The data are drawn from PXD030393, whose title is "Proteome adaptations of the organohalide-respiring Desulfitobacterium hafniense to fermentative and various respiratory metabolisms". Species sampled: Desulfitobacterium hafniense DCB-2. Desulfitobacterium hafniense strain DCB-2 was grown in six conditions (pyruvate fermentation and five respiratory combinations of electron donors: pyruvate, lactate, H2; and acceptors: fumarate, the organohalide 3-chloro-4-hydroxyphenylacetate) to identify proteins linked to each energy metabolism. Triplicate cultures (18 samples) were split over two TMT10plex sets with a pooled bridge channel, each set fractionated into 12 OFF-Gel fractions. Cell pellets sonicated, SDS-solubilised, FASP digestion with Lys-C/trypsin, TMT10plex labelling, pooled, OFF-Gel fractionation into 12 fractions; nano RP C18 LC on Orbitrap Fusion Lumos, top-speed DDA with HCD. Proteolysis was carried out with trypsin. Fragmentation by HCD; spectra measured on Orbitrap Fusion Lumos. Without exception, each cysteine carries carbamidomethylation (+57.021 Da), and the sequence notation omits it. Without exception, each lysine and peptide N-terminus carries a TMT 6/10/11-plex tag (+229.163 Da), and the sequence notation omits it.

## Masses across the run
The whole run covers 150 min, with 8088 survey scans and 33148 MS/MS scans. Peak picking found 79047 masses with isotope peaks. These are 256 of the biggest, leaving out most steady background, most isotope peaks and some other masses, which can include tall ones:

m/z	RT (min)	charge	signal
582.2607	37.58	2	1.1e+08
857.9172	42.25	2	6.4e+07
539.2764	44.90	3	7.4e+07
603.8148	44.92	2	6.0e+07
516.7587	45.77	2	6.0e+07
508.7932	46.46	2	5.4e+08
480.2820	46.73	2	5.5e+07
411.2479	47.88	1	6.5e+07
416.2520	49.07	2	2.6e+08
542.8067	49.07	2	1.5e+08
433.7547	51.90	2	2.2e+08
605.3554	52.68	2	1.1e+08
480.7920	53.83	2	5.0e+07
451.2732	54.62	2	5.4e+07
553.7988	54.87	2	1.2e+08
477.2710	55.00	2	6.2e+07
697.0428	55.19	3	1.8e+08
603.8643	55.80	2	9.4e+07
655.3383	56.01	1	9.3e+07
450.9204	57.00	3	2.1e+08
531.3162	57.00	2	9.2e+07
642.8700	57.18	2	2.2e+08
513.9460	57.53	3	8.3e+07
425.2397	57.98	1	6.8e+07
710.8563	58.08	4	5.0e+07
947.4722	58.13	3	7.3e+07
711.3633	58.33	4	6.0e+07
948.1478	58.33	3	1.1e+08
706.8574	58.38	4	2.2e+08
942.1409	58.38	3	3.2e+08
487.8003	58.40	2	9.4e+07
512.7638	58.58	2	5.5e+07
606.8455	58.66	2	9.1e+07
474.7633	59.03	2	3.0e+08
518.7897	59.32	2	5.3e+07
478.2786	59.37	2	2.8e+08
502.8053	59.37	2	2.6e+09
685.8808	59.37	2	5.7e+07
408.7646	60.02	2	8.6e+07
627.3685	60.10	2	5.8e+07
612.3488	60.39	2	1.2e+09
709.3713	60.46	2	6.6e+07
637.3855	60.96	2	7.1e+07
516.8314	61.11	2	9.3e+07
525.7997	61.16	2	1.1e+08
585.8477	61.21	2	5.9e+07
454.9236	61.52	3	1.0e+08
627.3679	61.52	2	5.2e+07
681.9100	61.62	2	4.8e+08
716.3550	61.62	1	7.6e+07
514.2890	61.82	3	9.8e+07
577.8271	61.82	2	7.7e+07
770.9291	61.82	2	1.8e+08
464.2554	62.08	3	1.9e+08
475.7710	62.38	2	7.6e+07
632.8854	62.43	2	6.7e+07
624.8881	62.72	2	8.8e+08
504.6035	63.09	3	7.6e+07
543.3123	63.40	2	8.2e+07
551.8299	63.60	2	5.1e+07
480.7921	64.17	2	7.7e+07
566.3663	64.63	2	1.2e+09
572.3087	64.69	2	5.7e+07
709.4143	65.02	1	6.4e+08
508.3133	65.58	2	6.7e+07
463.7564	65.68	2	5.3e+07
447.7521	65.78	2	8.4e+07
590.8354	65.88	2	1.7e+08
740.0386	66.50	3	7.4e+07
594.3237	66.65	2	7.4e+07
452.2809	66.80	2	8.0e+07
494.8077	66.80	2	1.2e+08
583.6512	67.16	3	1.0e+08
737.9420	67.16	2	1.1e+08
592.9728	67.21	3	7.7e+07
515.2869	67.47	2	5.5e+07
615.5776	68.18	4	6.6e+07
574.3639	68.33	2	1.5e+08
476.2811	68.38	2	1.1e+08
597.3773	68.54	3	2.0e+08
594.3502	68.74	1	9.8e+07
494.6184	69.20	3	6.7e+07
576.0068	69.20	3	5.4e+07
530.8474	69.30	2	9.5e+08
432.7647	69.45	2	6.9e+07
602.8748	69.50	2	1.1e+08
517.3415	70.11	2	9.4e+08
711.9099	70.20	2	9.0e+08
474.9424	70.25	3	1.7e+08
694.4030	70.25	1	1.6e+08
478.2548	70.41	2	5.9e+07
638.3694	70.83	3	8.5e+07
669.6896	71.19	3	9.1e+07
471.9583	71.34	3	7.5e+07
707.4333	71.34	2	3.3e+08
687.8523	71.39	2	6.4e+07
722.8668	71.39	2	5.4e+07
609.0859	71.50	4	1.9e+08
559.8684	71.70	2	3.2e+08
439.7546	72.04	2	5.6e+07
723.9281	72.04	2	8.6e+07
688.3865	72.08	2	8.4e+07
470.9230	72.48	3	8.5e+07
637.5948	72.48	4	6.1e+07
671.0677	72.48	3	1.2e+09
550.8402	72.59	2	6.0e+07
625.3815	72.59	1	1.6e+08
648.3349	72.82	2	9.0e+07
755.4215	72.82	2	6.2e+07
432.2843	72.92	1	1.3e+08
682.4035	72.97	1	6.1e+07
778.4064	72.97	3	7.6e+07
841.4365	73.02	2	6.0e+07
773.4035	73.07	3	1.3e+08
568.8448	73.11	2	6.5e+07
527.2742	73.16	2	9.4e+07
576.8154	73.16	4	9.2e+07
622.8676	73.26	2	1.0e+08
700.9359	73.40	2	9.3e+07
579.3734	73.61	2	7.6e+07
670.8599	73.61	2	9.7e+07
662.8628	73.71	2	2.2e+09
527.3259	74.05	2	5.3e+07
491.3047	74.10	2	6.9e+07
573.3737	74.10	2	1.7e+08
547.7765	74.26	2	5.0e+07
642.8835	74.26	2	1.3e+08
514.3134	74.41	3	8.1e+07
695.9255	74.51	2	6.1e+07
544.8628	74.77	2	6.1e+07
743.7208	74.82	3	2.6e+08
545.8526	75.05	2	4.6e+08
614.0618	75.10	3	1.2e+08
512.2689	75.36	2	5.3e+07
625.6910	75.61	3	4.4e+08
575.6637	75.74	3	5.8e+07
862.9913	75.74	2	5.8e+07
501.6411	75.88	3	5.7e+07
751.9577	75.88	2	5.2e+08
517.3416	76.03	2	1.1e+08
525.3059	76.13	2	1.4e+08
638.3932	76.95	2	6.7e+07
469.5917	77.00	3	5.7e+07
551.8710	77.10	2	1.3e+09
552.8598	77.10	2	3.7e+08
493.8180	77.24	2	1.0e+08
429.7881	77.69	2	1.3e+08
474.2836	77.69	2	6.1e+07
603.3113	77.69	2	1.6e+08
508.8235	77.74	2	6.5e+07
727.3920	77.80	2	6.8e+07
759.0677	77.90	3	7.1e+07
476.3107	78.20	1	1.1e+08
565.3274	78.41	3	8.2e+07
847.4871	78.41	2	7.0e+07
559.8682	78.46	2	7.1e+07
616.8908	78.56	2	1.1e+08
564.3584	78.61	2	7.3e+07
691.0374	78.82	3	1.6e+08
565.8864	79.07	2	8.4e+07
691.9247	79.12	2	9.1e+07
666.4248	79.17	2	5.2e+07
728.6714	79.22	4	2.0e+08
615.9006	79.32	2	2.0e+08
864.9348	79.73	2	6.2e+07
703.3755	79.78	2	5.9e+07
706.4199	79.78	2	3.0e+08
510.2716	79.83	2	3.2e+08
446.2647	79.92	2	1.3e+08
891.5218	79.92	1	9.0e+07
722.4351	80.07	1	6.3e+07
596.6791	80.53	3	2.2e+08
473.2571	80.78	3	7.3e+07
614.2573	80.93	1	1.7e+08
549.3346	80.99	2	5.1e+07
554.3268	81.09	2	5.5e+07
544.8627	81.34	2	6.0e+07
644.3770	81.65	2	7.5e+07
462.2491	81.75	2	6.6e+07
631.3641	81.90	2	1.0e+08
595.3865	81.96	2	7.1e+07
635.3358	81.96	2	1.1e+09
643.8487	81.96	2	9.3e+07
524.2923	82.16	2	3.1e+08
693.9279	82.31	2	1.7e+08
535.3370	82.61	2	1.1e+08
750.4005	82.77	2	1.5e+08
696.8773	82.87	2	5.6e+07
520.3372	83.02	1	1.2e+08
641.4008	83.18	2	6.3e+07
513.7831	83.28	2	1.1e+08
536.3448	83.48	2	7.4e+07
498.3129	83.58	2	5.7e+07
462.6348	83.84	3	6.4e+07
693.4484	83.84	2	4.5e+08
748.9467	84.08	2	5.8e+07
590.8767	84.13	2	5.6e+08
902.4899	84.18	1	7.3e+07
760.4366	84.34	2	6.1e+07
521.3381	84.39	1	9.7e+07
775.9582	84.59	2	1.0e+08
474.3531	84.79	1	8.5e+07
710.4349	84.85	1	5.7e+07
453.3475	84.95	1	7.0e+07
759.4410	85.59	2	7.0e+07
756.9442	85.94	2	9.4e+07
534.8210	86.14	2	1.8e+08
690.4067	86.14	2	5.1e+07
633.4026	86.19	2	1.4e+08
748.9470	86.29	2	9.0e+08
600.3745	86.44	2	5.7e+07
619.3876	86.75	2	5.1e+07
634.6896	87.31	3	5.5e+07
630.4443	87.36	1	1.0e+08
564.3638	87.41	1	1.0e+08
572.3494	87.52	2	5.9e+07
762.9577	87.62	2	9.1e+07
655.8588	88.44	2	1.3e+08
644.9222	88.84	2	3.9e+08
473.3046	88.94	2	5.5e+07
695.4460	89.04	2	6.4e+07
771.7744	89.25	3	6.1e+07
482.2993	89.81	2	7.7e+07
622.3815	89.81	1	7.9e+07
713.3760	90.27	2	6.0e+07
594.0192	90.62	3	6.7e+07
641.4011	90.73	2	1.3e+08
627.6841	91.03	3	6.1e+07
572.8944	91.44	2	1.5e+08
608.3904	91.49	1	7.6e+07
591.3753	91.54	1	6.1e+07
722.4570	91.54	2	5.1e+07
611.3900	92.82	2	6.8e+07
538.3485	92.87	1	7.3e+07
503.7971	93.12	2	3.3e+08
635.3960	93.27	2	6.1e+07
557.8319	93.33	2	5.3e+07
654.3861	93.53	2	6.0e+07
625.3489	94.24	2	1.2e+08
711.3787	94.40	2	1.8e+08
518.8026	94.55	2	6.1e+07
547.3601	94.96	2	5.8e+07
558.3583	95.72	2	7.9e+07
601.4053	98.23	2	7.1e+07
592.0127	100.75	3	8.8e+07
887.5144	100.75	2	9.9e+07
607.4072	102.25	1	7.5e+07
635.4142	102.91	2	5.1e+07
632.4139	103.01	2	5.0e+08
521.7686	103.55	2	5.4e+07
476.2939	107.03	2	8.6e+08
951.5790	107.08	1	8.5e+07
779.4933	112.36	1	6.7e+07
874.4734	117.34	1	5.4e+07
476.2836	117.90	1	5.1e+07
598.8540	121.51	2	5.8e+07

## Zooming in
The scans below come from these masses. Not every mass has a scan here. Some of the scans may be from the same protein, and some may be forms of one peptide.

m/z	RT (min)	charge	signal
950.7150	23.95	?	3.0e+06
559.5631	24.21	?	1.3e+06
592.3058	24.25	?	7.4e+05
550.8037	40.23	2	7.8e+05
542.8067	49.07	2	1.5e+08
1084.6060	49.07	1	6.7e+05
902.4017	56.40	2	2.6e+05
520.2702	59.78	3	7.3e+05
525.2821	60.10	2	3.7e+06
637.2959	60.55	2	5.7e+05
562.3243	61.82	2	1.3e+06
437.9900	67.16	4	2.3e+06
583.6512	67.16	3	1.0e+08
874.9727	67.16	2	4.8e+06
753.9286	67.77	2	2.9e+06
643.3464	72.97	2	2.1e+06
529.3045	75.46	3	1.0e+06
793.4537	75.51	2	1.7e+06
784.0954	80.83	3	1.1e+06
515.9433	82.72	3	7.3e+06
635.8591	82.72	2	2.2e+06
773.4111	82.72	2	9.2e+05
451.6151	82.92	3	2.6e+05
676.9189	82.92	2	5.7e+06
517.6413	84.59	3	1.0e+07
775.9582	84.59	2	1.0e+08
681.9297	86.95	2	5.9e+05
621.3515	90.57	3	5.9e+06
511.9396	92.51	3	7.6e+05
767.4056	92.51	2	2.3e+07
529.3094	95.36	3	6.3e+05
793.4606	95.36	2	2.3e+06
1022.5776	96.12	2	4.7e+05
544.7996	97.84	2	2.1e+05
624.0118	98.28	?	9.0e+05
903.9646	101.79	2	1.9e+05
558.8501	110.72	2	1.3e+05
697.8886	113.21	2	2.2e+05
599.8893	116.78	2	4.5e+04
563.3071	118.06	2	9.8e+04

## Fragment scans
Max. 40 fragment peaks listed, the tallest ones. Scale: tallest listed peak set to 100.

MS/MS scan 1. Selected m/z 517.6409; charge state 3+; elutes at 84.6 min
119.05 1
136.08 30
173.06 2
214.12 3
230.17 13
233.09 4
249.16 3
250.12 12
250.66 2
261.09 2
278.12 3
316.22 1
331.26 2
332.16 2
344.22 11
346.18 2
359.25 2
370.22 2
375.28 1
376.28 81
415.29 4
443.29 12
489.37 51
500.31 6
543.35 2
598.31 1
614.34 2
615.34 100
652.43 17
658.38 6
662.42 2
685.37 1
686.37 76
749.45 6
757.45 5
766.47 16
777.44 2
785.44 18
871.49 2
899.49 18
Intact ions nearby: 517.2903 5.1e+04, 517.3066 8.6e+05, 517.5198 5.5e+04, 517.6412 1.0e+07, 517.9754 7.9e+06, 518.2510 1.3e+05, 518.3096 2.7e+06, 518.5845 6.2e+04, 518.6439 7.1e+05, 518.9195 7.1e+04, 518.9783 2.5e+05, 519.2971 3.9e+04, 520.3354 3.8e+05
Best candidate: NVGDAVNYIK
Estimated probability: 99%
Fragment assignments: 376.28 y1; 489.37 y2; 652.43 y3; 766.47 y4; 344.22 b1; 443.29 b2; 500.31 b3; 615.34 b4; 686.37 b5; 785.44 b6; 899.49 b7; 359.25 y1-17; 749.45 y4-17; 598.31 b4-17; 316.22 a1; 415.29 a2; 658.38 a5; 757.45 a6; 871.49 a7; 173.06 int(GD); 214.12 int(VN); 250.12 int(NY-28); 278.12 int(NY); 136.08 imm. Y; 230.17 cleaved tag

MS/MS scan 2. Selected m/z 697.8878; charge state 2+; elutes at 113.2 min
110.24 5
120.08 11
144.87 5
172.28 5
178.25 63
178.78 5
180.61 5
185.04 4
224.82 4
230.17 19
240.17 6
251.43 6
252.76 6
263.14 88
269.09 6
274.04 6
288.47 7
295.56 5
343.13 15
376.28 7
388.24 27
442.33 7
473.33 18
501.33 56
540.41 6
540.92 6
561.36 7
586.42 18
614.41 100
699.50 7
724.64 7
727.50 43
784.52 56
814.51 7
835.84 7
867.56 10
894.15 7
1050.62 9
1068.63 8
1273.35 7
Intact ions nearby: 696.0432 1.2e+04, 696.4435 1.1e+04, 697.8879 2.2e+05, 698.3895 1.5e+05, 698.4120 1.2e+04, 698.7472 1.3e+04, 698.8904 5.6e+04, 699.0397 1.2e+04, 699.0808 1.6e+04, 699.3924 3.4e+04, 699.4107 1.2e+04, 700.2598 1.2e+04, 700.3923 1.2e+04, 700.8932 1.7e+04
Best candidate: GTLLLGM(ox)SNPF
Estimated probability: 99%
Fragment assignments: 263.14 y2; 388.24 b2; 501.33 b3; 614.41 b4; 727.50 b5; 784.52 b6; 867.56 b7-64; 1068.63 b9-64; 473.33 a3; 586.42 a4; 699.50 a5; 120.08 imm. F; 230.17 cleaved tag

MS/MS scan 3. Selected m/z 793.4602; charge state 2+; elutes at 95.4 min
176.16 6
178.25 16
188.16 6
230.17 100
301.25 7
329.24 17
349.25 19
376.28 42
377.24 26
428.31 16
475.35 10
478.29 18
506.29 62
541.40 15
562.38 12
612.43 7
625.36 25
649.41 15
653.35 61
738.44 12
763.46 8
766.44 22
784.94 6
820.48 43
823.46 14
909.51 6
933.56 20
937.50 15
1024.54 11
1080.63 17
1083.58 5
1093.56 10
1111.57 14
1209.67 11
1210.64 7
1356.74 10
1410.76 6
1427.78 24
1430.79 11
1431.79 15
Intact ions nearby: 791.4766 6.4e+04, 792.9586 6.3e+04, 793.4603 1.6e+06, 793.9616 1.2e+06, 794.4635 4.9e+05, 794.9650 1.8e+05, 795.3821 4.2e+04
Best candidate: FEFIGNSSVK
Estimated probability: 99%
Fragment assignments: 376.28 y1; 475.35 y2; 562.38 y3; 649.41 y4; 763.46 y5; 820.48 y6; 933.56 y7; 1080.63 y8; 1209.67 y9; 377.24 b1; 506.29 b2; 653.35 b3; 766.44 b4; 823.46 b5; 937.50 b6; 1024.54 b7; 1111.57 b8; 1210.64 b9; 1093.56 b8-18; 349.25 a1; 478.29 a2; 625.36 a3; 738.44 a4; 909.51 a6; 1083.58 a8; 784.94 p-17^2; 230.17 cleaved tag

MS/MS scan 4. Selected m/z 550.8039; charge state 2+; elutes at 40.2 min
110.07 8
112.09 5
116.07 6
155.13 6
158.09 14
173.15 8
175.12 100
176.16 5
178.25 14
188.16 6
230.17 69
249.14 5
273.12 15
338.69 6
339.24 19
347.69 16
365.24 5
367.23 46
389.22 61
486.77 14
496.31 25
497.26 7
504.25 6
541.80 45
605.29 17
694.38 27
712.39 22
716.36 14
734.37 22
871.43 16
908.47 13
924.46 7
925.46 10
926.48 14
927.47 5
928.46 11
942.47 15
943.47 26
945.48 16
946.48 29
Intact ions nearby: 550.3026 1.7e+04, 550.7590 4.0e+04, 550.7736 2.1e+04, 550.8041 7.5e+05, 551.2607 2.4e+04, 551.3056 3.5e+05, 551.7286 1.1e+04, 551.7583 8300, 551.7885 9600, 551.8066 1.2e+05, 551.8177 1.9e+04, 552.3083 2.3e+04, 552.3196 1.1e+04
Best candidate: unknown

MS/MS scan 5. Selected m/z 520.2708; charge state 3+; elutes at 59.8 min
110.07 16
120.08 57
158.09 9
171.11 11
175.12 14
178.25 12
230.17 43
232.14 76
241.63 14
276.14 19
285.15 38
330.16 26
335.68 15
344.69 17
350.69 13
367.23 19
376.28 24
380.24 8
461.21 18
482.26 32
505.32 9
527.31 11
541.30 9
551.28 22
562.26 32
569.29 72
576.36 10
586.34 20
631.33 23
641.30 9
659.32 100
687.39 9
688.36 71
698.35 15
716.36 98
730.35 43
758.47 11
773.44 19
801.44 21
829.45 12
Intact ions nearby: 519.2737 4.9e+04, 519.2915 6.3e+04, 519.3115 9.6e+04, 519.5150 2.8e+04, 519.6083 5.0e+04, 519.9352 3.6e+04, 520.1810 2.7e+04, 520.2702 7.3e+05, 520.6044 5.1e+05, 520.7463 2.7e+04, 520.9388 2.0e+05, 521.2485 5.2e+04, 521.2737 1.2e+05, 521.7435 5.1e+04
Best candidate: HDSFIAPTNDGR
Estimated probability: 99%
Fragment assignments: 175.12 y1; 232.14 y2; 461.21 y4; 562.26 y5; 659.32 y6; 330.16 y6^2; 730.35 y7; 367.23 b1; 482.26 b2; 241.63 b2^2; 569.29 b3; 285.15 b3^2; 716.36 b4; 829.45 b5; 158.09 y1-17; 641.30 y6-18; 551.28 b3-18; 276.14 b3-18^2; 698.35 b4-18; 541.30 a3; 110.07 imm. H; 120.08 imm. F; 230.17 cleaved tag

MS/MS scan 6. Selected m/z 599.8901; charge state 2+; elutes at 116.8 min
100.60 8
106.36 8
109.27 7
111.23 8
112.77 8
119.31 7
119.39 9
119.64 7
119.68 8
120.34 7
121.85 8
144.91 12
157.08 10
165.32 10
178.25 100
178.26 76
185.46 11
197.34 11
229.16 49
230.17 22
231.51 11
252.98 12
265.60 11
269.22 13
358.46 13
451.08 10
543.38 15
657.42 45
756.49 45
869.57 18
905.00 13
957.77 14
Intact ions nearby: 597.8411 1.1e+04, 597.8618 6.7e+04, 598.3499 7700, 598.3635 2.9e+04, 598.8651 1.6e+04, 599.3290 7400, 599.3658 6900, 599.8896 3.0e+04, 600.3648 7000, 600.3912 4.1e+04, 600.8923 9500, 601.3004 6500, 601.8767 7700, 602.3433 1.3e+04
Best candidate: IISGGVITPL
Estimated probability: 99%
Fragment assignments: 229.16 y2; 543.38 b3; 657.42 b5; 756.49 b6; 869.57 b7; 230.17 cleaved tag

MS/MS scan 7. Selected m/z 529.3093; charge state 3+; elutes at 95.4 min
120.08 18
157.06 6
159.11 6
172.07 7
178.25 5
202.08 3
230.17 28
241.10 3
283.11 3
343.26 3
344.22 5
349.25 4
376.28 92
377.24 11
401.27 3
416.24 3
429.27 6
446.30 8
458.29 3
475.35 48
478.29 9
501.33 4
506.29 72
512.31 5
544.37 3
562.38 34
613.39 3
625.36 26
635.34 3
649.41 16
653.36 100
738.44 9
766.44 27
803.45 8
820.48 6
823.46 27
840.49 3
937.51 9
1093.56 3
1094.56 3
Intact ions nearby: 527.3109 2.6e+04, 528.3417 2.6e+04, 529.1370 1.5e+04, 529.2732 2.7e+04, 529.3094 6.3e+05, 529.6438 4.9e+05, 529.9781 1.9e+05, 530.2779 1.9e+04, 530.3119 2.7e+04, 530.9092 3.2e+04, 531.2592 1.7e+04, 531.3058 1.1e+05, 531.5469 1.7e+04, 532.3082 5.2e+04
Same neutral mass as scan 3, at another charge and at about the same time. The peaks in common include that scan's b4, b5, b6, y1, y2, y3, y4 and y6.
Best candidate: FEFIGNSSVK
Estimated probability: 99%
Fragment assignments: 376.28 y1; 475.35 y2; 562.38 y3; 649.41 y4; 820.48 y6; 377.24 b1; 506.29 b2; 653.36 b3; 766.44 b4; 823.46 b5; 937.51 b6; 544.37 y3-18; 803.45 y6-17; 458.29 y7-18^2; 635.34 b3-18; 1093.56 b8-18; 349.25 a1; 478.29 a2; 625.36 a3; 738.44 a4; 172.07 int(GN); 202.08 int(NS); 120.08 imm. F; 230.17 cleaved tag; 1094.56 b8-18 isotope

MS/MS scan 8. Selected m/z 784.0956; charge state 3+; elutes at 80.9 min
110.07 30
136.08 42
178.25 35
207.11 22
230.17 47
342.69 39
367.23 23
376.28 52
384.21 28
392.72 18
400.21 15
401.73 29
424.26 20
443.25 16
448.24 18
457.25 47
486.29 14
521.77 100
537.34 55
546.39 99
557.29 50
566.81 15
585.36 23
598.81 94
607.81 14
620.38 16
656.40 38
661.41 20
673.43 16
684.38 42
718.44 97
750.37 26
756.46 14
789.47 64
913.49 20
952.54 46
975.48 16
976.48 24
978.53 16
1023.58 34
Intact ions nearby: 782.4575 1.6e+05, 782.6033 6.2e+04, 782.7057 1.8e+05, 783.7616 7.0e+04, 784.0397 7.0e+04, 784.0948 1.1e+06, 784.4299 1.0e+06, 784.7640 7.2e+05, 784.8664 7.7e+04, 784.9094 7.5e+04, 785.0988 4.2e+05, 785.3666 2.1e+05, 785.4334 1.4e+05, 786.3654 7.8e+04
Best candidate: HGLM(ox)TQEATLAYAGDGLK
Estimated probability: 99%
Fragment assignments: 376.28 y1; 546.39 y3; 661.41 y4; 718.44 y5; 789.47 y6; 952.54 y7; 1023.58 y8; 367.23 b1; 424.26 b2; 537.34 b3; 684.38 b4; 342.69 b4^2; 913.49 b6; 457.25 b6^2; 521.77 b7^2; 557.29 b8^2; 607.81 b9^2; 620.38 b4-64; 384.21 b5-18^2; 448.24 b6-18^2; 978.53 b7-64; 598.81 b9-18^2; 110.07 imm. H; 136.08 imm. Y; 230.17 cleaved tag

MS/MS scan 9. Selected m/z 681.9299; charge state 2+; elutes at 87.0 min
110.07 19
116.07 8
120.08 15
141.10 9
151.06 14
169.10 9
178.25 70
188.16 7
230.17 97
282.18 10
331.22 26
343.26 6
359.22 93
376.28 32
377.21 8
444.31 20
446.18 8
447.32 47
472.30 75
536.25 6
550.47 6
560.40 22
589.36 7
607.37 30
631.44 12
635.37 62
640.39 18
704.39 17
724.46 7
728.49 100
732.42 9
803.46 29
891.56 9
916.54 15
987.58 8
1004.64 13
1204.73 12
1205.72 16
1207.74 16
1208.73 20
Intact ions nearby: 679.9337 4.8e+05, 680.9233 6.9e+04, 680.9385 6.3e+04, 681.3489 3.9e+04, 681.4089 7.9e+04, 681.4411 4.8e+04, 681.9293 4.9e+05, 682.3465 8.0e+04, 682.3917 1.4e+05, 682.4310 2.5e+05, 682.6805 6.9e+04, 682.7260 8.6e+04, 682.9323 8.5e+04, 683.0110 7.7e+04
Best candidate: ELYPAIAK
Estimated probability: 99%
Fragment assignments: 376.28 y1; 447.32 y2; 560.40 y3; 631.44 y4; 728.49 y5; 891.56 y6; 1004.64 y7; 359.22 b1; 472.30 b2; 635.37 b3; 732.42 b4; 803.46 b5; 916.54 b6; 987.58 b7; 331.22 a1; 444.31 a2; 607.37 a3; 141.10 int(PA-28); 169.10 int(PA); 282.18 int(PAI); 230.17 cleaved tag

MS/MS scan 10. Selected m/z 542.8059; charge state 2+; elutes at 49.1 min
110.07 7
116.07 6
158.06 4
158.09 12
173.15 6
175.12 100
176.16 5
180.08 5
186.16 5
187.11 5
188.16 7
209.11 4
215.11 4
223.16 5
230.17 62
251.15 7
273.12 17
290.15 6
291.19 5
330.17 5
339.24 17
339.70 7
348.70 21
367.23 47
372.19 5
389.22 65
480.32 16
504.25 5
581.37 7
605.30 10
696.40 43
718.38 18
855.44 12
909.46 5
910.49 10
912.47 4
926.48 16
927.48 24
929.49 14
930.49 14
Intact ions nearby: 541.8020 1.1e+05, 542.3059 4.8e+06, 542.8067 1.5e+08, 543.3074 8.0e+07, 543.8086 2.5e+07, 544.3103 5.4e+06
Best candidate: HLTDVDR
Estimated probability: 99%
Fragment assignments: 175.12 y1; 290.15 y2; 389.22 y3; 504.25 y4; 605.30 y5; 718.38 y6; 367.23 b1; 480.32 b2; 581.37 b3; 696.40 b4; 348.70 b4^2; 910.49 b6; 158.09 y1-17; 273.12 y2-17; 372.19 y3-17; 339.70 b4-18^2; 339.24 a1; 187.11 int(DV-28); 215.11 int(DV); 330.17 int(LTD); 110.07 imm. H; 230.17 cleaved tag

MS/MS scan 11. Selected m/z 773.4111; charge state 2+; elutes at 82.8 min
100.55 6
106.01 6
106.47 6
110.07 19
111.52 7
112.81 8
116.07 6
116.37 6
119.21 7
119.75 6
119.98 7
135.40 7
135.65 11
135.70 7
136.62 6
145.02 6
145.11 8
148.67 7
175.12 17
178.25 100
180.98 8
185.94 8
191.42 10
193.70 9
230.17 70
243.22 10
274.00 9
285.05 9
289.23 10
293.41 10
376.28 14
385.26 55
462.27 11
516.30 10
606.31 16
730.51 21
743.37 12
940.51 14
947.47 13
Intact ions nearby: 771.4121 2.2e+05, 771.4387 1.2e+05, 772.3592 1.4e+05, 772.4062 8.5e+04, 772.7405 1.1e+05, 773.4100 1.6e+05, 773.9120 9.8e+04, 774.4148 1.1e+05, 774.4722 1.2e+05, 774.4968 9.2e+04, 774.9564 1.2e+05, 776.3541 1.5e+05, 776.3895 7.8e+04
Best candidate: FNDHFGVDPIR
Estimated probability: 98%
Fragment assignments: 175.12 y1; 385.26 y3; 940.51 y8; 606.31 b3; 743.37 b4; 947.47 b6; 110.07 imm. H; 230.17 cleaved tag

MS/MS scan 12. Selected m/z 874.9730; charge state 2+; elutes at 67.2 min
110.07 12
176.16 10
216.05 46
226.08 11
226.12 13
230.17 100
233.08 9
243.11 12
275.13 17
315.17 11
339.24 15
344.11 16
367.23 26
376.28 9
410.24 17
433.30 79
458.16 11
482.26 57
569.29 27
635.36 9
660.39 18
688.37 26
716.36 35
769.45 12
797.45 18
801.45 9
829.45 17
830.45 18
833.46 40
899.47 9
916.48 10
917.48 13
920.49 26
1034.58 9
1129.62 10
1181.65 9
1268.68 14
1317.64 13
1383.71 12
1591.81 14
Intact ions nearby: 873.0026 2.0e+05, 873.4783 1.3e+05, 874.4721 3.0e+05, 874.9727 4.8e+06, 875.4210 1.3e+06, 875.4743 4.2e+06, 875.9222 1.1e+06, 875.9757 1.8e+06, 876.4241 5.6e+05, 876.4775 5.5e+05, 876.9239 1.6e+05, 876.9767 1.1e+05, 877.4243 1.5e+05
Best candidate: HDSFISPTSDGK
Estimated probability: 99%
Fragment assignments: 376.28 y1; 433.30 y2; 635.36 y4; 833.46 y6; 920.49 y7; 367.23 b1; 482.26 b2; 569.29 b3; 716.36 b4; 829.45 b5; 916.48 b6; 339.24 a1; 688.37 a4; 801.45 a5; 110.07 imm. H; 230.17 cleaved tag; 830.45 b5 isotope

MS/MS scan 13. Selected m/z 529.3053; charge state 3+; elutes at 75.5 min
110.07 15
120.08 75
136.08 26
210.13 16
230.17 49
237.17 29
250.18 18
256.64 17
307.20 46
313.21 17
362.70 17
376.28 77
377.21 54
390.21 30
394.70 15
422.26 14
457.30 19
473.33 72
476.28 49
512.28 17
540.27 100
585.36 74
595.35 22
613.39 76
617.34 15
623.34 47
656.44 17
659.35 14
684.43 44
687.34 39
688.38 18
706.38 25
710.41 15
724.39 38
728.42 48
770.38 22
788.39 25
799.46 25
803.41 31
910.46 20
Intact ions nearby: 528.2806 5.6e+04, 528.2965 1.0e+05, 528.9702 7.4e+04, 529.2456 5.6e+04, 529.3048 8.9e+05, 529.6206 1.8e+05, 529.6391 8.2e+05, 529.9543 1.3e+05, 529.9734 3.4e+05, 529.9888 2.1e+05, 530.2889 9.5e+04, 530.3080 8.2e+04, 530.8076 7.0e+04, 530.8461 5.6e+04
Best candidate: VQAGVVDANLGSAR
Estimated probability: 50%
Also possible: VQAGVVDANIGSAR, probability 50%
Fragment assignments, assuming the first: 390.21 y4; 617.34 y6; 688.38 y7; 803.41 y8; 377.21 y12^3; 457.30 b2; 585.36 b4; 684.43 b5; 656.44 a5; 230.17 cleaved tag

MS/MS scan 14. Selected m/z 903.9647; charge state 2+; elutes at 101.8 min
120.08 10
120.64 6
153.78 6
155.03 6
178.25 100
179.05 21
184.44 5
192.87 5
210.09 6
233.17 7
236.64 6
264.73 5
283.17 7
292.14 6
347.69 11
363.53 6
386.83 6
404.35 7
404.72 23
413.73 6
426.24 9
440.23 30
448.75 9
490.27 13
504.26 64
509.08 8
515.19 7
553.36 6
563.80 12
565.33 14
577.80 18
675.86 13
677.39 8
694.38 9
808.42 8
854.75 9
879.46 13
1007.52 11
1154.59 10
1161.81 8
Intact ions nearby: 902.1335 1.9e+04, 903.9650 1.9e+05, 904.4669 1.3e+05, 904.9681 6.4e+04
Best candidate: TPHENAQFLTFIC
Estimated probability: 80%
Also possible: TPHENAQFLTFLC, probability 15%
Fragment assignments, assuming the first: 179.05 y1; 292.14 y2; 565.33 b3; 694.38 b4; 808.42 b5; 879.46 b6; 440.23 b6^2; 1007.52 b7; 504.26 b7^2; 1154.59 b8; 577.80 b8^2; 675.86 b10-18^2; 120.08 imm. F

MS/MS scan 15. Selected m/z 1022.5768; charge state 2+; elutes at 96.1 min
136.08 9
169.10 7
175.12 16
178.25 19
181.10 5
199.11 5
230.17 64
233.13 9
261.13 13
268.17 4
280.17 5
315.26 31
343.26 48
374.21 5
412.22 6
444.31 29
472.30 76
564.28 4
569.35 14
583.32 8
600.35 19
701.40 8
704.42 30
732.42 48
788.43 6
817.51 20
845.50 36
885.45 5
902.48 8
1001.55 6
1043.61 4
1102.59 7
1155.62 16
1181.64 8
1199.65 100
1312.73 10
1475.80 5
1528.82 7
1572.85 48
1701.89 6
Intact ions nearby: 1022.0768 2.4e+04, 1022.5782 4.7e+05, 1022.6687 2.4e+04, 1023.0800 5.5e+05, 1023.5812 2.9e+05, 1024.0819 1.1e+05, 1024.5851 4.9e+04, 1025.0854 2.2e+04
Best candidate: LEPYIPTVNSTPAVSAR
Estimated probability: 99%
Fragment assignments: 175.12 y1; 600.35 y6; 701.40 y7; 788.43 y8; 902.48 y9; 1001.55 y10; 1102.59 y11; 1199.65 y12; 1312.73 y13; 1475.80 y14; 1572.85 y15; 1701.89 y16; 343.26 b1; 472.30 b2; 569.35 b3; 732.42 b4; 845.50 b5; 1043.61 b7; 583.32 y6-17; 885.45 y9-17; 1181.64 y12-18; 315.26 a1; 444.31 a2; 704.42 a4; 817.51 a5; 169.10 int(PA); 181.10 int(PT-18); 199.11 int(PT); 233.13 int(PY-28); 261.13 int(PY); 268.17 int(PAV); 374.21 int(PYI); 412.22 int(PTVN); 136.08 imm. Y; 230.17 cleaved tag

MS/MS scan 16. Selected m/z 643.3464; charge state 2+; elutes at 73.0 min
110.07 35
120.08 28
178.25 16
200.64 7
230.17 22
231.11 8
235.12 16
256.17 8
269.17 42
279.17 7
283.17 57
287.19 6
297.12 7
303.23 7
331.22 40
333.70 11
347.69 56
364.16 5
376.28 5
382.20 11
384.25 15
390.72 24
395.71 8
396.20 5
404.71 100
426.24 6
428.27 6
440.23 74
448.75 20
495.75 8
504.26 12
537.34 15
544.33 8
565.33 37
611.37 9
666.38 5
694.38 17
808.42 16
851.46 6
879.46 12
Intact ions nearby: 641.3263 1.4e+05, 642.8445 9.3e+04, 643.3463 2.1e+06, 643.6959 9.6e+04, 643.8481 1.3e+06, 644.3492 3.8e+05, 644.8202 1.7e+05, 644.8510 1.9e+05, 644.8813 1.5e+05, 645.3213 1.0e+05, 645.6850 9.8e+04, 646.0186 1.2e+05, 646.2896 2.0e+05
Best candidate: TPHENAQFL
Estimated probability: 99%
Fragment assignments: 279.17 y2; 331.22 b1; 428.27 b2; 565.33 b3; 694.38 b4; 347.69 b4^2; 808.42 b5; 404.71 b5^2; 879.46 b6; 440.23 b6^2; 504.26 b7^2; 395.71 b5-18^2; 396.20 b5-17^2; 495.75 b7-17^2; 303.23 a1; 537.34 a3; 666.38 a4; 851.46 a6; 235.12 int(PH); 364.16 int(PHE); 110.07 imm. H; 120.08 imm. F; 230.17 cleaved tag

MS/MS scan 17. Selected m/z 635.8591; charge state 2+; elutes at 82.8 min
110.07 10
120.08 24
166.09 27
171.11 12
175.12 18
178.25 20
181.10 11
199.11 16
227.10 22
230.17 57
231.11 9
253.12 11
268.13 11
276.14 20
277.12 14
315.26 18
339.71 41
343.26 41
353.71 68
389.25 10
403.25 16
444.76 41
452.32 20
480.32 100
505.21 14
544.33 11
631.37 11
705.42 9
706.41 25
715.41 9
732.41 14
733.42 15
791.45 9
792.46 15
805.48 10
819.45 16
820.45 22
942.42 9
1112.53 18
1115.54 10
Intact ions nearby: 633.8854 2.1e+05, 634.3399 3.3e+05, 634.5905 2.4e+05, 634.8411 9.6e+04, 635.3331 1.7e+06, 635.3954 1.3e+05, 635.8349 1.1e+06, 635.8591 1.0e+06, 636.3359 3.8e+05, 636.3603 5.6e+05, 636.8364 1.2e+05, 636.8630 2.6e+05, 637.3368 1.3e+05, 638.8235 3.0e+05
Best candidate: LHPEVTAQF
Estimated probability: 98%
Fragment assignments: 166.09 y1; 343.26 b1; 480.32 b2; 706.41 b4; 353.71 b4^2; 805.48 b5; 403.25 b5^2; 276.14 y2-18; 277.12 y2-17; 444.76 b6-18^2; 315.26 a1; 452.32 a2; 199.11 int(PE-28); 227.10 int(PE); 110.07 imm. H; 120.08 imm. F; 230.17 cleaved tag

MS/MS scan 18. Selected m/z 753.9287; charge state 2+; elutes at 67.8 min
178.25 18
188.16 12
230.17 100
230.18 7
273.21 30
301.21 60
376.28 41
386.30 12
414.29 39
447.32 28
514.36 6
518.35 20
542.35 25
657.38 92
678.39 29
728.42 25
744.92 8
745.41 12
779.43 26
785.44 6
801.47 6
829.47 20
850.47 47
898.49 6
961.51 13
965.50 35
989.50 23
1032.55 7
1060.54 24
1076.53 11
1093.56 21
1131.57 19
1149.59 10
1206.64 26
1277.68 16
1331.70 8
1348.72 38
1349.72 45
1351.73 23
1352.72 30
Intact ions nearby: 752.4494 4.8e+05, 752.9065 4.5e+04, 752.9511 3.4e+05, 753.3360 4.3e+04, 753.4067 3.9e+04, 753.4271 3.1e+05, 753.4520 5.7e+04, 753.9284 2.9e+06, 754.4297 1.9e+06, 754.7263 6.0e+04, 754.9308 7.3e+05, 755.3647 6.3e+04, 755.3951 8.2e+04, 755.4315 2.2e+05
Best candidate: ALQDATCAAK
Estimated probability: 99%
Fragment assignments: 376.28 y1; 447.32 y2; 518.35 y3; 678.39 y4; 779.43 y5; 850.47 y6; 965.50 y7; 1093.56 y8; 1206.64 y9; 301.21 b1; 414.29 b2; 542.35 b3; 657.38 b4; 728.42 b5; 829.47 b6; 989.50 b7; 1060.54 b8; 1131.57 b9; 1076.53 y8-17; 273.21 a1; 386.30 a2; 514.36 a3; 801.47 a6; 961.51 a7; 1032.55 a8; 744.92 p-18^2; 745.41 p-17^2; 230.17 cleaved tag

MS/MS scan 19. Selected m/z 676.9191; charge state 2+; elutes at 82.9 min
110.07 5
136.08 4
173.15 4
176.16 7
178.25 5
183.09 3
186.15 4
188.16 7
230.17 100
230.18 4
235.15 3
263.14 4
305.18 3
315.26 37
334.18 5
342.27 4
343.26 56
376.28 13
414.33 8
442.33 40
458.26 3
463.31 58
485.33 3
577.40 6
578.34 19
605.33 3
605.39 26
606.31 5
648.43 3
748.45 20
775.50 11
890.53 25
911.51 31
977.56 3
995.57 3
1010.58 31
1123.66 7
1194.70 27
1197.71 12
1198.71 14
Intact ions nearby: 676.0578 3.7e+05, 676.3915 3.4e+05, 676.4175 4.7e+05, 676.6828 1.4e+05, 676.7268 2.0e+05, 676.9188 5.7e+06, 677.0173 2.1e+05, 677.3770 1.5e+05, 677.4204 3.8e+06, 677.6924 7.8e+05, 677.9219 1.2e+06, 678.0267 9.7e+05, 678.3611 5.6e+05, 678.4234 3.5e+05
Best candidate: IVYAVDSK
Estimated probability: 99%
Fragment assignments: 376.28 y1; 463.31 y2; 578.34 y3; 748.45 y5; 911.51 y6; 1010.58 y7; 343.26 b1; 442.33 b2; 605.39 b3; 775.50 b5; 890.53 b6; 977.56 b7; 315.26 a1; 414.33 a2; 577.40 a3; 235.15 int(VY-28); 263.14 int(VY); 334.18 int(VYA); 136.08 imm. Y; 230.17 cleaved tag

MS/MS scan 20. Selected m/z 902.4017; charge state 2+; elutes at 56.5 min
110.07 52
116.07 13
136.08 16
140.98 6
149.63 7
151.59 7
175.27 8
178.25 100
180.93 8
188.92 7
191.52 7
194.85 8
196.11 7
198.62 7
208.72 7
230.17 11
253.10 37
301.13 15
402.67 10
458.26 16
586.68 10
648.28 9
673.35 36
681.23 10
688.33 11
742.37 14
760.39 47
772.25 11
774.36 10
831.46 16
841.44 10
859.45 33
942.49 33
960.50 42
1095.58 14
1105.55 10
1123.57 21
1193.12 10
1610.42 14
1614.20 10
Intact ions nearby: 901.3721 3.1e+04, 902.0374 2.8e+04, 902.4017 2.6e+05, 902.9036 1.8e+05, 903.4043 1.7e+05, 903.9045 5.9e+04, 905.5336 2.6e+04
Best candidate: GGNSQSVTYHDSCY
Estimated probability: 99%
Fragment assignments: 681.23 y5; 458.26 b3; 673.35 b5; 760.39 b6; 859.45 b7; 960.50 b8; 1123.57 b9; 688.33 b11^2; 742.37 b6-18; 841.44 b7-18; 942.49 b8-18; 1105.55 b9-18; 831.46 a7; 1095.58 a9; 253.10 int(HD); 301.13 int(YH); 110.07 imm. H; 136.08 imm. Y; 230.17 cleaved tag

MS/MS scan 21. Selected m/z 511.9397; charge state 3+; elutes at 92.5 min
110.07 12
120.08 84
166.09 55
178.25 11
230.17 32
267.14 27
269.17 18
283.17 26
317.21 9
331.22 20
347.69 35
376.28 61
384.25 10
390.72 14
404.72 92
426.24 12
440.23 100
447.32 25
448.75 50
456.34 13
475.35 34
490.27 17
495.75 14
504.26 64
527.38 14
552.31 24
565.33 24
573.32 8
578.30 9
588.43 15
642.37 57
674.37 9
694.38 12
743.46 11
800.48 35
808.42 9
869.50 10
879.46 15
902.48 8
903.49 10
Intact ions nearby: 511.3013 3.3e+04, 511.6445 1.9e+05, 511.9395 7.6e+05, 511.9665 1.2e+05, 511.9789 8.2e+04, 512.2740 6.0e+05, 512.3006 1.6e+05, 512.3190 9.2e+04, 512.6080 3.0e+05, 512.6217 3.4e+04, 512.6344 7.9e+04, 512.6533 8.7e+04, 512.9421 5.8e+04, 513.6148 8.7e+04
Relative to scan 16, the neutral mass is about 248.12 Da heavier. The peaks in common include that scan's b3, b4, b4^2, b5, b5^2, b6, b6^2 and b7^2.
Best candidate: TPHENAQFLTF
Estimated probability: 99%
Fragment assignments: 166.09 y1; 267.14 y2; 331.22 b1; 565.33 b3; 283.17 b3^2; 694.38 b4; 347.69 b4^2; 808.42 b5; 404.72 b5^2; 879.46 b6; 440.23 b6^2; 504.26 b7^2; 495.75 b7-17^2; 110.07 imm. H; 120.08 imm. F; 230.17 cleaved tag

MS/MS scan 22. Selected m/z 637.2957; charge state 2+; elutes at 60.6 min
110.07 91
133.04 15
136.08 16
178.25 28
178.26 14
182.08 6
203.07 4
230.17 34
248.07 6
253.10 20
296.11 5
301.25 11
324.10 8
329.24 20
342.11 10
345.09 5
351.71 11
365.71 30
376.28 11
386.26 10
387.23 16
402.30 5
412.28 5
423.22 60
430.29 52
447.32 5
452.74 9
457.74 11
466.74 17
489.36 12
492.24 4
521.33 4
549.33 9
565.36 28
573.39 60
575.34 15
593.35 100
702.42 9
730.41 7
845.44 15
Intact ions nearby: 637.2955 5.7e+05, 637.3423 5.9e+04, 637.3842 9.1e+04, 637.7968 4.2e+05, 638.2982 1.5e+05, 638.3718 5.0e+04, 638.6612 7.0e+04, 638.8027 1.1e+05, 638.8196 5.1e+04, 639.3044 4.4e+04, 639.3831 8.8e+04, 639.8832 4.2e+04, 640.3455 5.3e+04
Compared with scan 20, the neutral mass is about 530.21 Da lighter. Moved by the same mass, divided by the ion's charge: that scan's b7 to 329.24 (b1 here), b8 to 430.29 (b2 here), b9 to 593.35 (b3 here), b11^2 to 423.22 (b5^2 here).
Best candidate: VTYHDSCY
Estimated probability: 99%
Fragment assignments: 182.08 y1; 342.11 y2; 329.24 b1; 430.29 b2; 593.35 b3; 730.41 b4; 365.71 b4^2; 845.44 b5; 423.22 b5^2; 466.74 b6^2; 324.10 y2-18; 412.28 b2-18; 575.34 b3-18; 457.74 b6-18^2; 301.25 a1; 402.30 a2; 565.36 a3; 702.42 a4; 203.07 int(DS); 248.07 int(SC); 253.10 int(HD); 110.07 imm. H; 133.04 imm. C(cam); 136.08 imm. Y; 230.17 cleaved tag

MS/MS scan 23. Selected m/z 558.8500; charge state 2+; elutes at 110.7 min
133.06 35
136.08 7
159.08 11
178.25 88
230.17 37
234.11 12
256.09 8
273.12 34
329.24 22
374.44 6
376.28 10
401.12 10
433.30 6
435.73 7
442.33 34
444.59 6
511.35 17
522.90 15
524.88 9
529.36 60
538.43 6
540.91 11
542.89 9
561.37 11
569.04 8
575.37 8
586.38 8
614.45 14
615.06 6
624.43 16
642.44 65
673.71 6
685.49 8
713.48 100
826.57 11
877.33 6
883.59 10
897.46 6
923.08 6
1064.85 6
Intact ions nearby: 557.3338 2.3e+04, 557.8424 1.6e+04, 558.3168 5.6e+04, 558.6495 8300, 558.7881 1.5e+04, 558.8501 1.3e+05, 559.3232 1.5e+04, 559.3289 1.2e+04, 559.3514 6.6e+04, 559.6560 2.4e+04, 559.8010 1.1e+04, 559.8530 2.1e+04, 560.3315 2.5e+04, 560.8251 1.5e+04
Best candidate: VLSLALGTN
Estimated probability: 99%
Fragment assignments: 133.06 y1; 234.11 y2; 329.24 b1; 442.33 b2; 529.36 b3; 642.44 b4; 713.48 b5; 826.57 b6; 883.59 b7; 273.12 y3-18; 511.35 b3-18; 624.43 b4-18; 614.45 a4; 685.49 a5; 159.08 int(GT); 230.17 cleaved tag

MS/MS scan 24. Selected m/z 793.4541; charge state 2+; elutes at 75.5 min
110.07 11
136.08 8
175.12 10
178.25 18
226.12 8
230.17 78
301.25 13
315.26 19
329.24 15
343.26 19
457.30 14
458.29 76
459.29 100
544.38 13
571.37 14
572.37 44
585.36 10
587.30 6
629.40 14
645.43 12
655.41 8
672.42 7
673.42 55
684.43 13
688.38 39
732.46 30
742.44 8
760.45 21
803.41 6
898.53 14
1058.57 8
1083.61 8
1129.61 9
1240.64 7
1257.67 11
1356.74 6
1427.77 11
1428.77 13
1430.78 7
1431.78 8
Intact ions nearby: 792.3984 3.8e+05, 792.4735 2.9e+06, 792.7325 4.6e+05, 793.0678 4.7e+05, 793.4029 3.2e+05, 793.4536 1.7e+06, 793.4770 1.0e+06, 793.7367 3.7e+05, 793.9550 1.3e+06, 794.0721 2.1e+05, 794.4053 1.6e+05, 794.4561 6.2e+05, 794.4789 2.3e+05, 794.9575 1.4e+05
Best candidate: VQAGVVDANLGSAR
Estimated probability: 50%
Also possible: VQAGVVDANIGSAR, probability 50%
Fragment assignments, assuming the first: 175.12 y1; 688.38 y7; 803.41 y8; 1058.57 y11; 1129.61 y12; 1257.67 y13; 329.24 b1; 457.30 b2; 585.36 b4; 684.43 b5; 898.53 b7; 1083.61 b9; 1240.64 y13-17; 301.25 a1; 230.17 cleaved tag

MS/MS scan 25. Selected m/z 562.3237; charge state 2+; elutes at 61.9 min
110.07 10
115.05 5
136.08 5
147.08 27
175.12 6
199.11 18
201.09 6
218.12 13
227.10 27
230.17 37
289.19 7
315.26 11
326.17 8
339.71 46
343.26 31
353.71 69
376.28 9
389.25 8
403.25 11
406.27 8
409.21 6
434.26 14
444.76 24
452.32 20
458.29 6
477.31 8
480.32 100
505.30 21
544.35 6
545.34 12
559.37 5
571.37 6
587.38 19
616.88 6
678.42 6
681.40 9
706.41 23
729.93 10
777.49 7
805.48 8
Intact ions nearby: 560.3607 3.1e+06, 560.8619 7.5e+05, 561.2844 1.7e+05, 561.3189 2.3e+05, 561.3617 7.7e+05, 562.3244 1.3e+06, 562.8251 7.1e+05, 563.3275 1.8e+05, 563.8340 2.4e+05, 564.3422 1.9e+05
Relative to scan 17, this peptide measures about 147.07 Da lighter. The peaks in common include scan 17's b1, b2, b4, b4^2, b5 and b5^2.
Best candidate: LHPEVTAQ
Estimated probability: 99%
Fragment assignments: 147.08 y1; 218.12 y2; 343.26 b1; 480.32 b2; 706.41 b4; 353.71 b4^2; 805.48 b5; 403.25 b5^2; 201.09 y2-17; 444.76 b6-18^2; 315.26 a1; 452.32 a2; 678.42 a4; 777.49 a5; 199.11 int(PE-28); 227.10 int(PE); 326.17 int(PEV); 110.07 imm. H; 230.17 cleaved tag

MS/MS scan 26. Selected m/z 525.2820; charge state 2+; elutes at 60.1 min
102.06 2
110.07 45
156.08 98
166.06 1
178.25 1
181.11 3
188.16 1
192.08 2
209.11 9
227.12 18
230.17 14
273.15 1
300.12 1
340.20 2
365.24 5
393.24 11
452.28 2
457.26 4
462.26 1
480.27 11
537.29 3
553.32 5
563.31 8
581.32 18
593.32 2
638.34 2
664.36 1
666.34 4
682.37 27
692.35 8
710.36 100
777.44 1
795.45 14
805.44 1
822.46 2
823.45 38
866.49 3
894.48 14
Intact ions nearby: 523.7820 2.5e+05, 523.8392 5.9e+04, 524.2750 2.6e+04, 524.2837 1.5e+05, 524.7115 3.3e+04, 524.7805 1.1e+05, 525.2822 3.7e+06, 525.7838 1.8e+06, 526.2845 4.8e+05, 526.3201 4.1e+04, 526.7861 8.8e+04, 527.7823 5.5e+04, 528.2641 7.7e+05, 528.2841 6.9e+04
Best candidate: YSTELAH
Estimated probability: 99%
Fragment assignments: 156.08 y1; 227.12 y2; 340.20 y3; 393.24 b1; 480.27 b2; 581.32 b3; 710.36 b4; 823.45 b5; 894.48 b6; 209.11 y2-18; 462.26 b2-18; 563.31 b3-18; 692.35 b4-18; 805.44 b5-18; 365.24 a1; 452.28 a2; 553.32 a3; 682.37 a4; 795.45 a5; 866.49 a6; 102.06 imm. E; 110.07 imm. H; 230.17 cleaved tag

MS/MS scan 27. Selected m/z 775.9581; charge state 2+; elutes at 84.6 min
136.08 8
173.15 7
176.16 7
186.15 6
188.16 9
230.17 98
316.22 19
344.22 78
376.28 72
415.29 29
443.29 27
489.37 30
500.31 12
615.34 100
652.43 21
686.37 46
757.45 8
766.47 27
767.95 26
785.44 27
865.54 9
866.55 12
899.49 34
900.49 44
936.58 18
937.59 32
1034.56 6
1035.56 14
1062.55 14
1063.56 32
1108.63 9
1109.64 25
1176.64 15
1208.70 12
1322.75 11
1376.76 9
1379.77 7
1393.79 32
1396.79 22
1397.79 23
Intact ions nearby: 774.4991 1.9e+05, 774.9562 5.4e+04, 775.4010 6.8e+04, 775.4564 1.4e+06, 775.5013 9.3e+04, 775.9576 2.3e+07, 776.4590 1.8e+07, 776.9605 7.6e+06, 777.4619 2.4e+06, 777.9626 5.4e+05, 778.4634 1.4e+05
The same neutral mass as scan 1, in a different charge state and at about the same time. Recurring here: that scan's b4, b5, b6, b7, y1, y2, y3 and y4.
Best candidate: NVGDAVNYIK
Estimated probability: 99%
Fragment assignments: 376.28 y1; 489.37 y2; 652.43 y3; 766.47 y4; 865.54 y5; 936.58 y6; 1108.63 y8; 344.22 b1; 443.29 b2; 500.31 b3; 615.34 b4; 686.37 b5; 785.44 b6; 899.49 b7; 1062.55 b8; 316.22 a1; 415.29 a2; 757.45 a6; 1034.56 a8; 136.08 imm. Y; 230.17 cleaved tag

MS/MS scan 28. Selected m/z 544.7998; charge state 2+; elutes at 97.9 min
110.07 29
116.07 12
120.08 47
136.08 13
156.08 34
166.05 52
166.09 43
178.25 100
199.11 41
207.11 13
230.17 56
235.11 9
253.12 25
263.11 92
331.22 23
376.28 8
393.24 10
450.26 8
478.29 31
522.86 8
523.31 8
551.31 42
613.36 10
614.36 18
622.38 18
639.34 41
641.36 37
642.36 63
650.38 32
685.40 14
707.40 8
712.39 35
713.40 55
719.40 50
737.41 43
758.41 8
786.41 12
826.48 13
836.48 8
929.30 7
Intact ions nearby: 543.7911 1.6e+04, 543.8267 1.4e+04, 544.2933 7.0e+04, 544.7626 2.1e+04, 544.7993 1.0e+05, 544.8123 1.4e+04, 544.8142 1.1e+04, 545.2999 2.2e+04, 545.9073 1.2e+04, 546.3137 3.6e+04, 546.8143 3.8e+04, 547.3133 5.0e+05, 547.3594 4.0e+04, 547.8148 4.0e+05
Best candidate: YGTVSVSF
Estimated probability: 99%
Fragment assignments: 166.09 y1; 253.12 y2; 639.34 y6; 393.24 b1; 450.26 b2; 551.31 b3; 650.38 b4; 737.41 b5; 836.48 b6; 235.11 y2-18; 719.40 b5-18; 523.31 a3; 622.38 a4; 120.08 imm. F; 136.08 imm. Y; 230.17 cleaved tag

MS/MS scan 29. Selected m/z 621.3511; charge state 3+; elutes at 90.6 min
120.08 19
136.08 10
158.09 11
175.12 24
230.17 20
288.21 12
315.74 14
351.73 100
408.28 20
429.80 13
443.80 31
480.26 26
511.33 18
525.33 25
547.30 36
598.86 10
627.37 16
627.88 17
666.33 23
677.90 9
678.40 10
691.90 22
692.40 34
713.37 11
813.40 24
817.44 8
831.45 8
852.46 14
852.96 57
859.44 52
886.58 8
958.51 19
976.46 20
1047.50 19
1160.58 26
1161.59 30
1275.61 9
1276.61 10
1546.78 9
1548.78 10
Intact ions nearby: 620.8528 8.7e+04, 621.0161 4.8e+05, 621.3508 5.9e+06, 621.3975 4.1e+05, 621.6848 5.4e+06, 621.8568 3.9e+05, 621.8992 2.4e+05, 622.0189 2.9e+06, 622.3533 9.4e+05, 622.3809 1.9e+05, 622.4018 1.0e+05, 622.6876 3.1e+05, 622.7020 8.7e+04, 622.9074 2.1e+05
Best candidate: KDLAYFGEFGTR
Estimated probability: 99%
Fragment assignments: 175.12 y1; 480.26 y4; 666.33 y6; 813.40 y7; 976.46 y8; 1047.50 y9; 1160.58 y10; 1275.61 y11; 351.73 b2^2; 408.28 b3^2; 886.58 b4; 443.80 b4^2; 525.33 b5^2; 598.86 b6^2; 627.37 b7^2; 691.90 b8^2; 158.09 y1-17; 120.08 imm. F; 136.08 imm. Y; 230.17 cleaved tag; 627.88 b7^2 isotope; 692.40 b8^2 isotope; 1161.59 y10 isotope; 1276.61 y11 isotope

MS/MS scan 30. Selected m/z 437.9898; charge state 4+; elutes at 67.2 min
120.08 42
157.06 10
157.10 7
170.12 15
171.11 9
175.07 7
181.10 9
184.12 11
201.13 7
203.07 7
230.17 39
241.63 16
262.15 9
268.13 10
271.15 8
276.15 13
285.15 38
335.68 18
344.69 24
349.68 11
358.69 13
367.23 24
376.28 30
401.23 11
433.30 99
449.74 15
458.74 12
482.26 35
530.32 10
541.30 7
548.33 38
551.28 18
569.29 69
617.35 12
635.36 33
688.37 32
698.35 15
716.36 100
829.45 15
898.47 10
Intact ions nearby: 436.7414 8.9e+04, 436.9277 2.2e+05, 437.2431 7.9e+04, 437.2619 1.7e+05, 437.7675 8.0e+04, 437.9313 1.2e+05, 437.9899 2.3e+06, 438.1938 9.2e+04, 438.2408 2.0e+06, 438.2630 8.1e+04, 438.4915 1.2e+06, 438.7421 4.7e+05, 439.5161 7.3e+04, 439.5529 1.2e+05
Same neutral mass as scan 12, at another charge and at about the same time. The peaks in common include scan 12's b1, b2, b3, b4, b5, y1, y2 and y4.
Best candidate: HDSFISPTSDGK
Estimated probability: 99%
Fragment assignments: 376.28 y1; 433.30 y2; 548.33 y3; 635.36 y4; 367.23 b1; 184.12 b1^2; 482.26 b2; 241.63 b2^2; 569.29 b3; 285.15 b3^2; 716.36 b4; 358.69 b4^2; 829.45 b5; 458.74 b6^2; 530.32 y3-18; 617.35 y4-18; 551.28 b3-18; 276.15 b3-18^2; 698.35 b4-18; 349.68 b4-18^2; 898.47 b6-18; 449.74 b6-18^2; 541.30 a3; 688.37 a4; 175.07 int(DS-28); 201.13 int(IS); 203.07 int(DS); 120.08 imm. F; 230.17 cleaved tag

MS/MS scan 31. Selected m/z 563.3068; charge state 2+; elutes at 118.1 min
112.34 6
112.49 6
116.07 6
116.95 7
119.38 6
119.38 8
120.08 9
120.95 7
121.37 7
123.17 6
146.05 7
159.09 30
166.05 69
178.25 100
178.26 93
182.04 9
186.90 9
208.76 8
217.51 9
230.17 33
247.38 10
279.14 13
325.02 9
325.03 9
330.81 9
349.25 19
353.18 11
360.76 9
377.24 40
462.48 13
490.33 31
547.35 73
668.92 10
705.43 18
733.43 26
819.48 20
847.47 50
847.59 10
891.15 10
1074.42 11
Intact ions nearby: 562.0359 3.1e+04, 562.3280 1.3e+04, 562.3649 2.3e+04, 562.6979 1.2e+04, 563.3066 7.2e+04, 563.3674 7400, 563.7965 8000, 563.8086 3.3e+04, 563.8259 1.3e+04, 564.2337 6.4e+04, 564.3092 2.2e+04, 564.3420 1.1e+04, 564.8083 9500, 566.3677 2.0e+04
Best candidate: FIGWNLM(ox)
Estimated probability: 99%
Fragment assignments: 166.05 y1; 279.14 y2; 377.24 b1; 490.33 b2; 547.35 b3; 733.43 b4; 847.47 b5; 349.25 a1; 705.43 a4; 819.48 a5; 120.08 imm. F; 159.09 imm. W; 230.17 cleaved tag

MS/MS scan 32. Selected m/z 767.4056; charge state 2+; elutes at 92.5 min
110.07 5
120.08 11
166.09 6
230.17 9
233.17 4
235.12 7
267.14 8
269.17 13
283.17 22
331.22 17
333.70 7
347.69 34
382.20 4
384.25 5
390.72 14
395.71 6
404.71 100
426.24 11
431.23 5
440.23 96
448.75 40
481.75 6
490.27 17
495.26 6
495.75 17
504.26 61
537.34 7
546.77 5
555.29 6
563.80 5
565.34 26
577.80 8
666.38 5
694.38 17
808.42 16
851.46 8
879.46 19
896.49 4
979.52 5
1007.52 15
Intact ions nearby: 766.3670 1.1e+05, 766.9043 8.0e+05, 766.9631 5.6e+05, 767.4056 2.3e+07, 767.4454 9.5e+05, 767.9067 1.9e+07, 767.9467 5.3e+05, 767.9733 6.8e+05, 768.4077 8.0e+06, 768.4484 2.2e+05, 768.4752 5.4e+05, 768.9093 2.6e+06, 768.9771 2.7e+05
Same neutral mass as scan 21, in a different charge state and at about the same time. Shared peaks include scan 21's b4, b5, b5^2, b6, b6^2, b7^2, y1 and y2.
Best candidate: TPHENAQFLTF
Estimated probability: 99%
Fragment assignments: 166.09 y1; 267.14 y2; 331.22 b1; 565.34 b3; 694.38 b4; 808.42 b5; 404.71 b5^2; 879.46 b6; 440.23 b6^2; 1007.52 b7; 504.26 b7^2; 577.80 b8^2; 395.71 b5-18^2; 431.23 b6-18^2; 495.26 b7-18^2; 495.75 b7-17^2; 537.34 a3; 666.38 a4; 851.46 a6; 979.52 a7; 235.12 int(PH); 110.07 imm. H; 120.08 imm. F; 230.17 cleaved tag

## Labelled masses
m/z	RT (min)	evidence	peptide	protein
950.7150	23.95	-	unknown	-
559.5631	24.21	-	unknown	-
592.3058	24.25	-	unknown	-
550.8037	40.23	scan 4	unknown	-
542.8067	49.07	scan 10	HLTDVDR	rex
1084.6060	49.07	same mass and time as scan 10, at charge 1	HLTDVDR	rex
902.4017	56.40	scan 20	GGNSQSVTYHDSCY	4Fe-4S ferredoxin-type domain-containing protein (B8FXG4)
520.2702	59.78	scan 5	HDSFIAPTNDGR	a variant or close relative of Glutamine synthetase catalytic region (B8G265)
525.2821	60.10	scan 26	YSTELAH	Glutamine synthetase catalytic region (B8G265)
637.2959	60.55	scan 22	VTYHDSCY	4Fe-4S ferredoxin-type domain-containing protein (B8FXG4)
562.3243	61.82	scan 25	LHPEVTAQ	rplI
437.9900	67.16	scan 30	HDSFISPTSDGK	Glutamine synthetase catalytic region (B8G265)
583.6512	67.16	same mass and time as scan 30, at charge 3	HDSFISPTSDGK	Glutamine synthetase catalytic region (B8G265)
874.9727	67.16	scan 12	HDSFISPTSDGK	Glutamine synthetase catalytic region (B8G265)
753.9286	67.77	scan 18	ALQDATCAAK	Glutamine synthetase catalytic region (B8G265)
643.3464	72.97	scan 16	TPHENAQFL	Glutamine synthetase catalytic region (B8G265)
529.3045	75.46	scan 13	VQAGVVDANLGSAR (I or L uncertain)	GCN5-related N-acetyltransferase (B8FS21)
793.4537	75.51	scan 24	VQAGVVDANLGSAR (I or L uncertain)	GCN5-related N-acetyltransferase (B8FS21)
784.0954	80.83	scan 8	HGLM(ox)TQEATLAYAGDGLK	Carbon monoxide dehydrogenase (B8FRP8)
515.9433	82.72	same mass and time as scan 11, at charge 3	FNDHFGVDPIR	Penicillin-binding protein 1A (B8G0N4)
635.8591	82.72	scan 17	LHPEVTAQF	rplI
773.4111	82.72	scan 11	FNDHFGVDPIR	Penicillin-binding protein 1A (B8G0N4)
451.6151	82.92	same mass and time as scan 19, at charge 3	IVYAVDSK	Ferredoxin (B8FXA0)
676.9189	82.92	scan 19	IVYAVDSK	Ferredoxin (B8FXA0)
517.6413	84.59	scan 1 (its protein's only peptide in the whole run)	NVGDAVNYIK	acpP (rests on one peptide)
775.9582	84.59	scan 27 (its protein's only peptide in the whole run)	NVGDAVNYIK	acpP (rests on one peptide)
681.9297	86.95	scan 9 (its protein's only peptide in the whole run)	ELYPAIAK	Stage 0 sporulation protein A homolog (B8FZY3) (rests on one peptide)
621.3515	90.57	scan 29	KDLAYFGEFGTR	rex
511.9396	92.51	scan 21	TPHENAQFLTF	Glutamine synthetase catalytic region (B8G265)
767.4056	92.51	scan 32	TPHENAQFLTF	Glutamine synthetase catalytic region (B8G265)
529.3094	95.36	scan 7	FEFIGNSSVK	Ferredoxin (B8FXA0)
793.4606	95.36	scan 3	FEFIGNSSVK	Ferredoxin (B8FXA0)
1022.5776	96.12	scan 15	LEPYIPTVNSTPAVSAR	Ferredoxin (B8FXA0)
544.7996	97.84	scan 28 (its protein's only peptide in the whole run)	YGTVSVSF	TyrR-like helix-turn-helix domain-containing protein (B8FWC8) (rests on one peptide)
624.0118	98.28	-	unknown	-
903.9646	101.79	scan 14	TPHENAQFLTFIC (I or L uncertain)	Glutamine synthetase catalytic region (B8G265)
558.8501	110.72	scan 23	VLSLALGTN	Penicillin-binding protein 1A (B8G0N4)
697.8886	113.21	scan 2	GTLLLGM(ox)SNPF	DUF3893 domain-containing protein (B8FVS6)
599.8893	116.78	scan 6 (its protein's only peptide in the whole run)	IISGGVITPL	FAD-dependent pyridine nucleotide-disulphide oxidoreductase (B8FX60) (rests on one peptide)
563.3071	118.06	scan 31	FIGWNLM(ox)	GCN5-related N-acetyltransferase (B8FS21)

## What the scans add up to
- Scans 3, 7, 15 and 19: 3 peptides of Ferredoxin (Dhaf_2795, B8FXA0). These scans cover residues 253-260, 317-333 and 571-580 of its 638 residues.
- Scans 5, 12, 14, 16, 18, 21, 26, 30 and 32: 7 peptides of Glutamine synthetase catalytic region (Dhaf_1327, B8G265) or of its close relatives.
- Scans 10 and 29: 2 peptides of Redox-sensing transcriptional repressor Rex (rex, B8FVF9). These scans cover residues 20-26 and 50-61 of its 210 residues.
- Scans 11 and 23: 2 peptides of Penicillin-binding protein 1A (Dhaf_0235, B8G0N4). These scans cover residues 109-119 and 493-501 of its 880 residues.
- Scans 13, 24 and 31: 2 peptides of GCN5-related N-acetyltransferase (Dhaf_2123, B8FS21). These scans cover residues 39-45 and 132-145 of its 179 residues.
- Scans 17 and 25: 2 peptides of Large ribosomal subunit protein bL9 (rplI, B8G0I9). These scans cover residues 133-141 of its 148 residues.
- Scans 20 and 22: 2 peptides of 4Fe-4S ferredoxin-type domain-containing protein (Dhaf_2860, B8FXG4). These scans cover residues 579-592 of its 699 residues.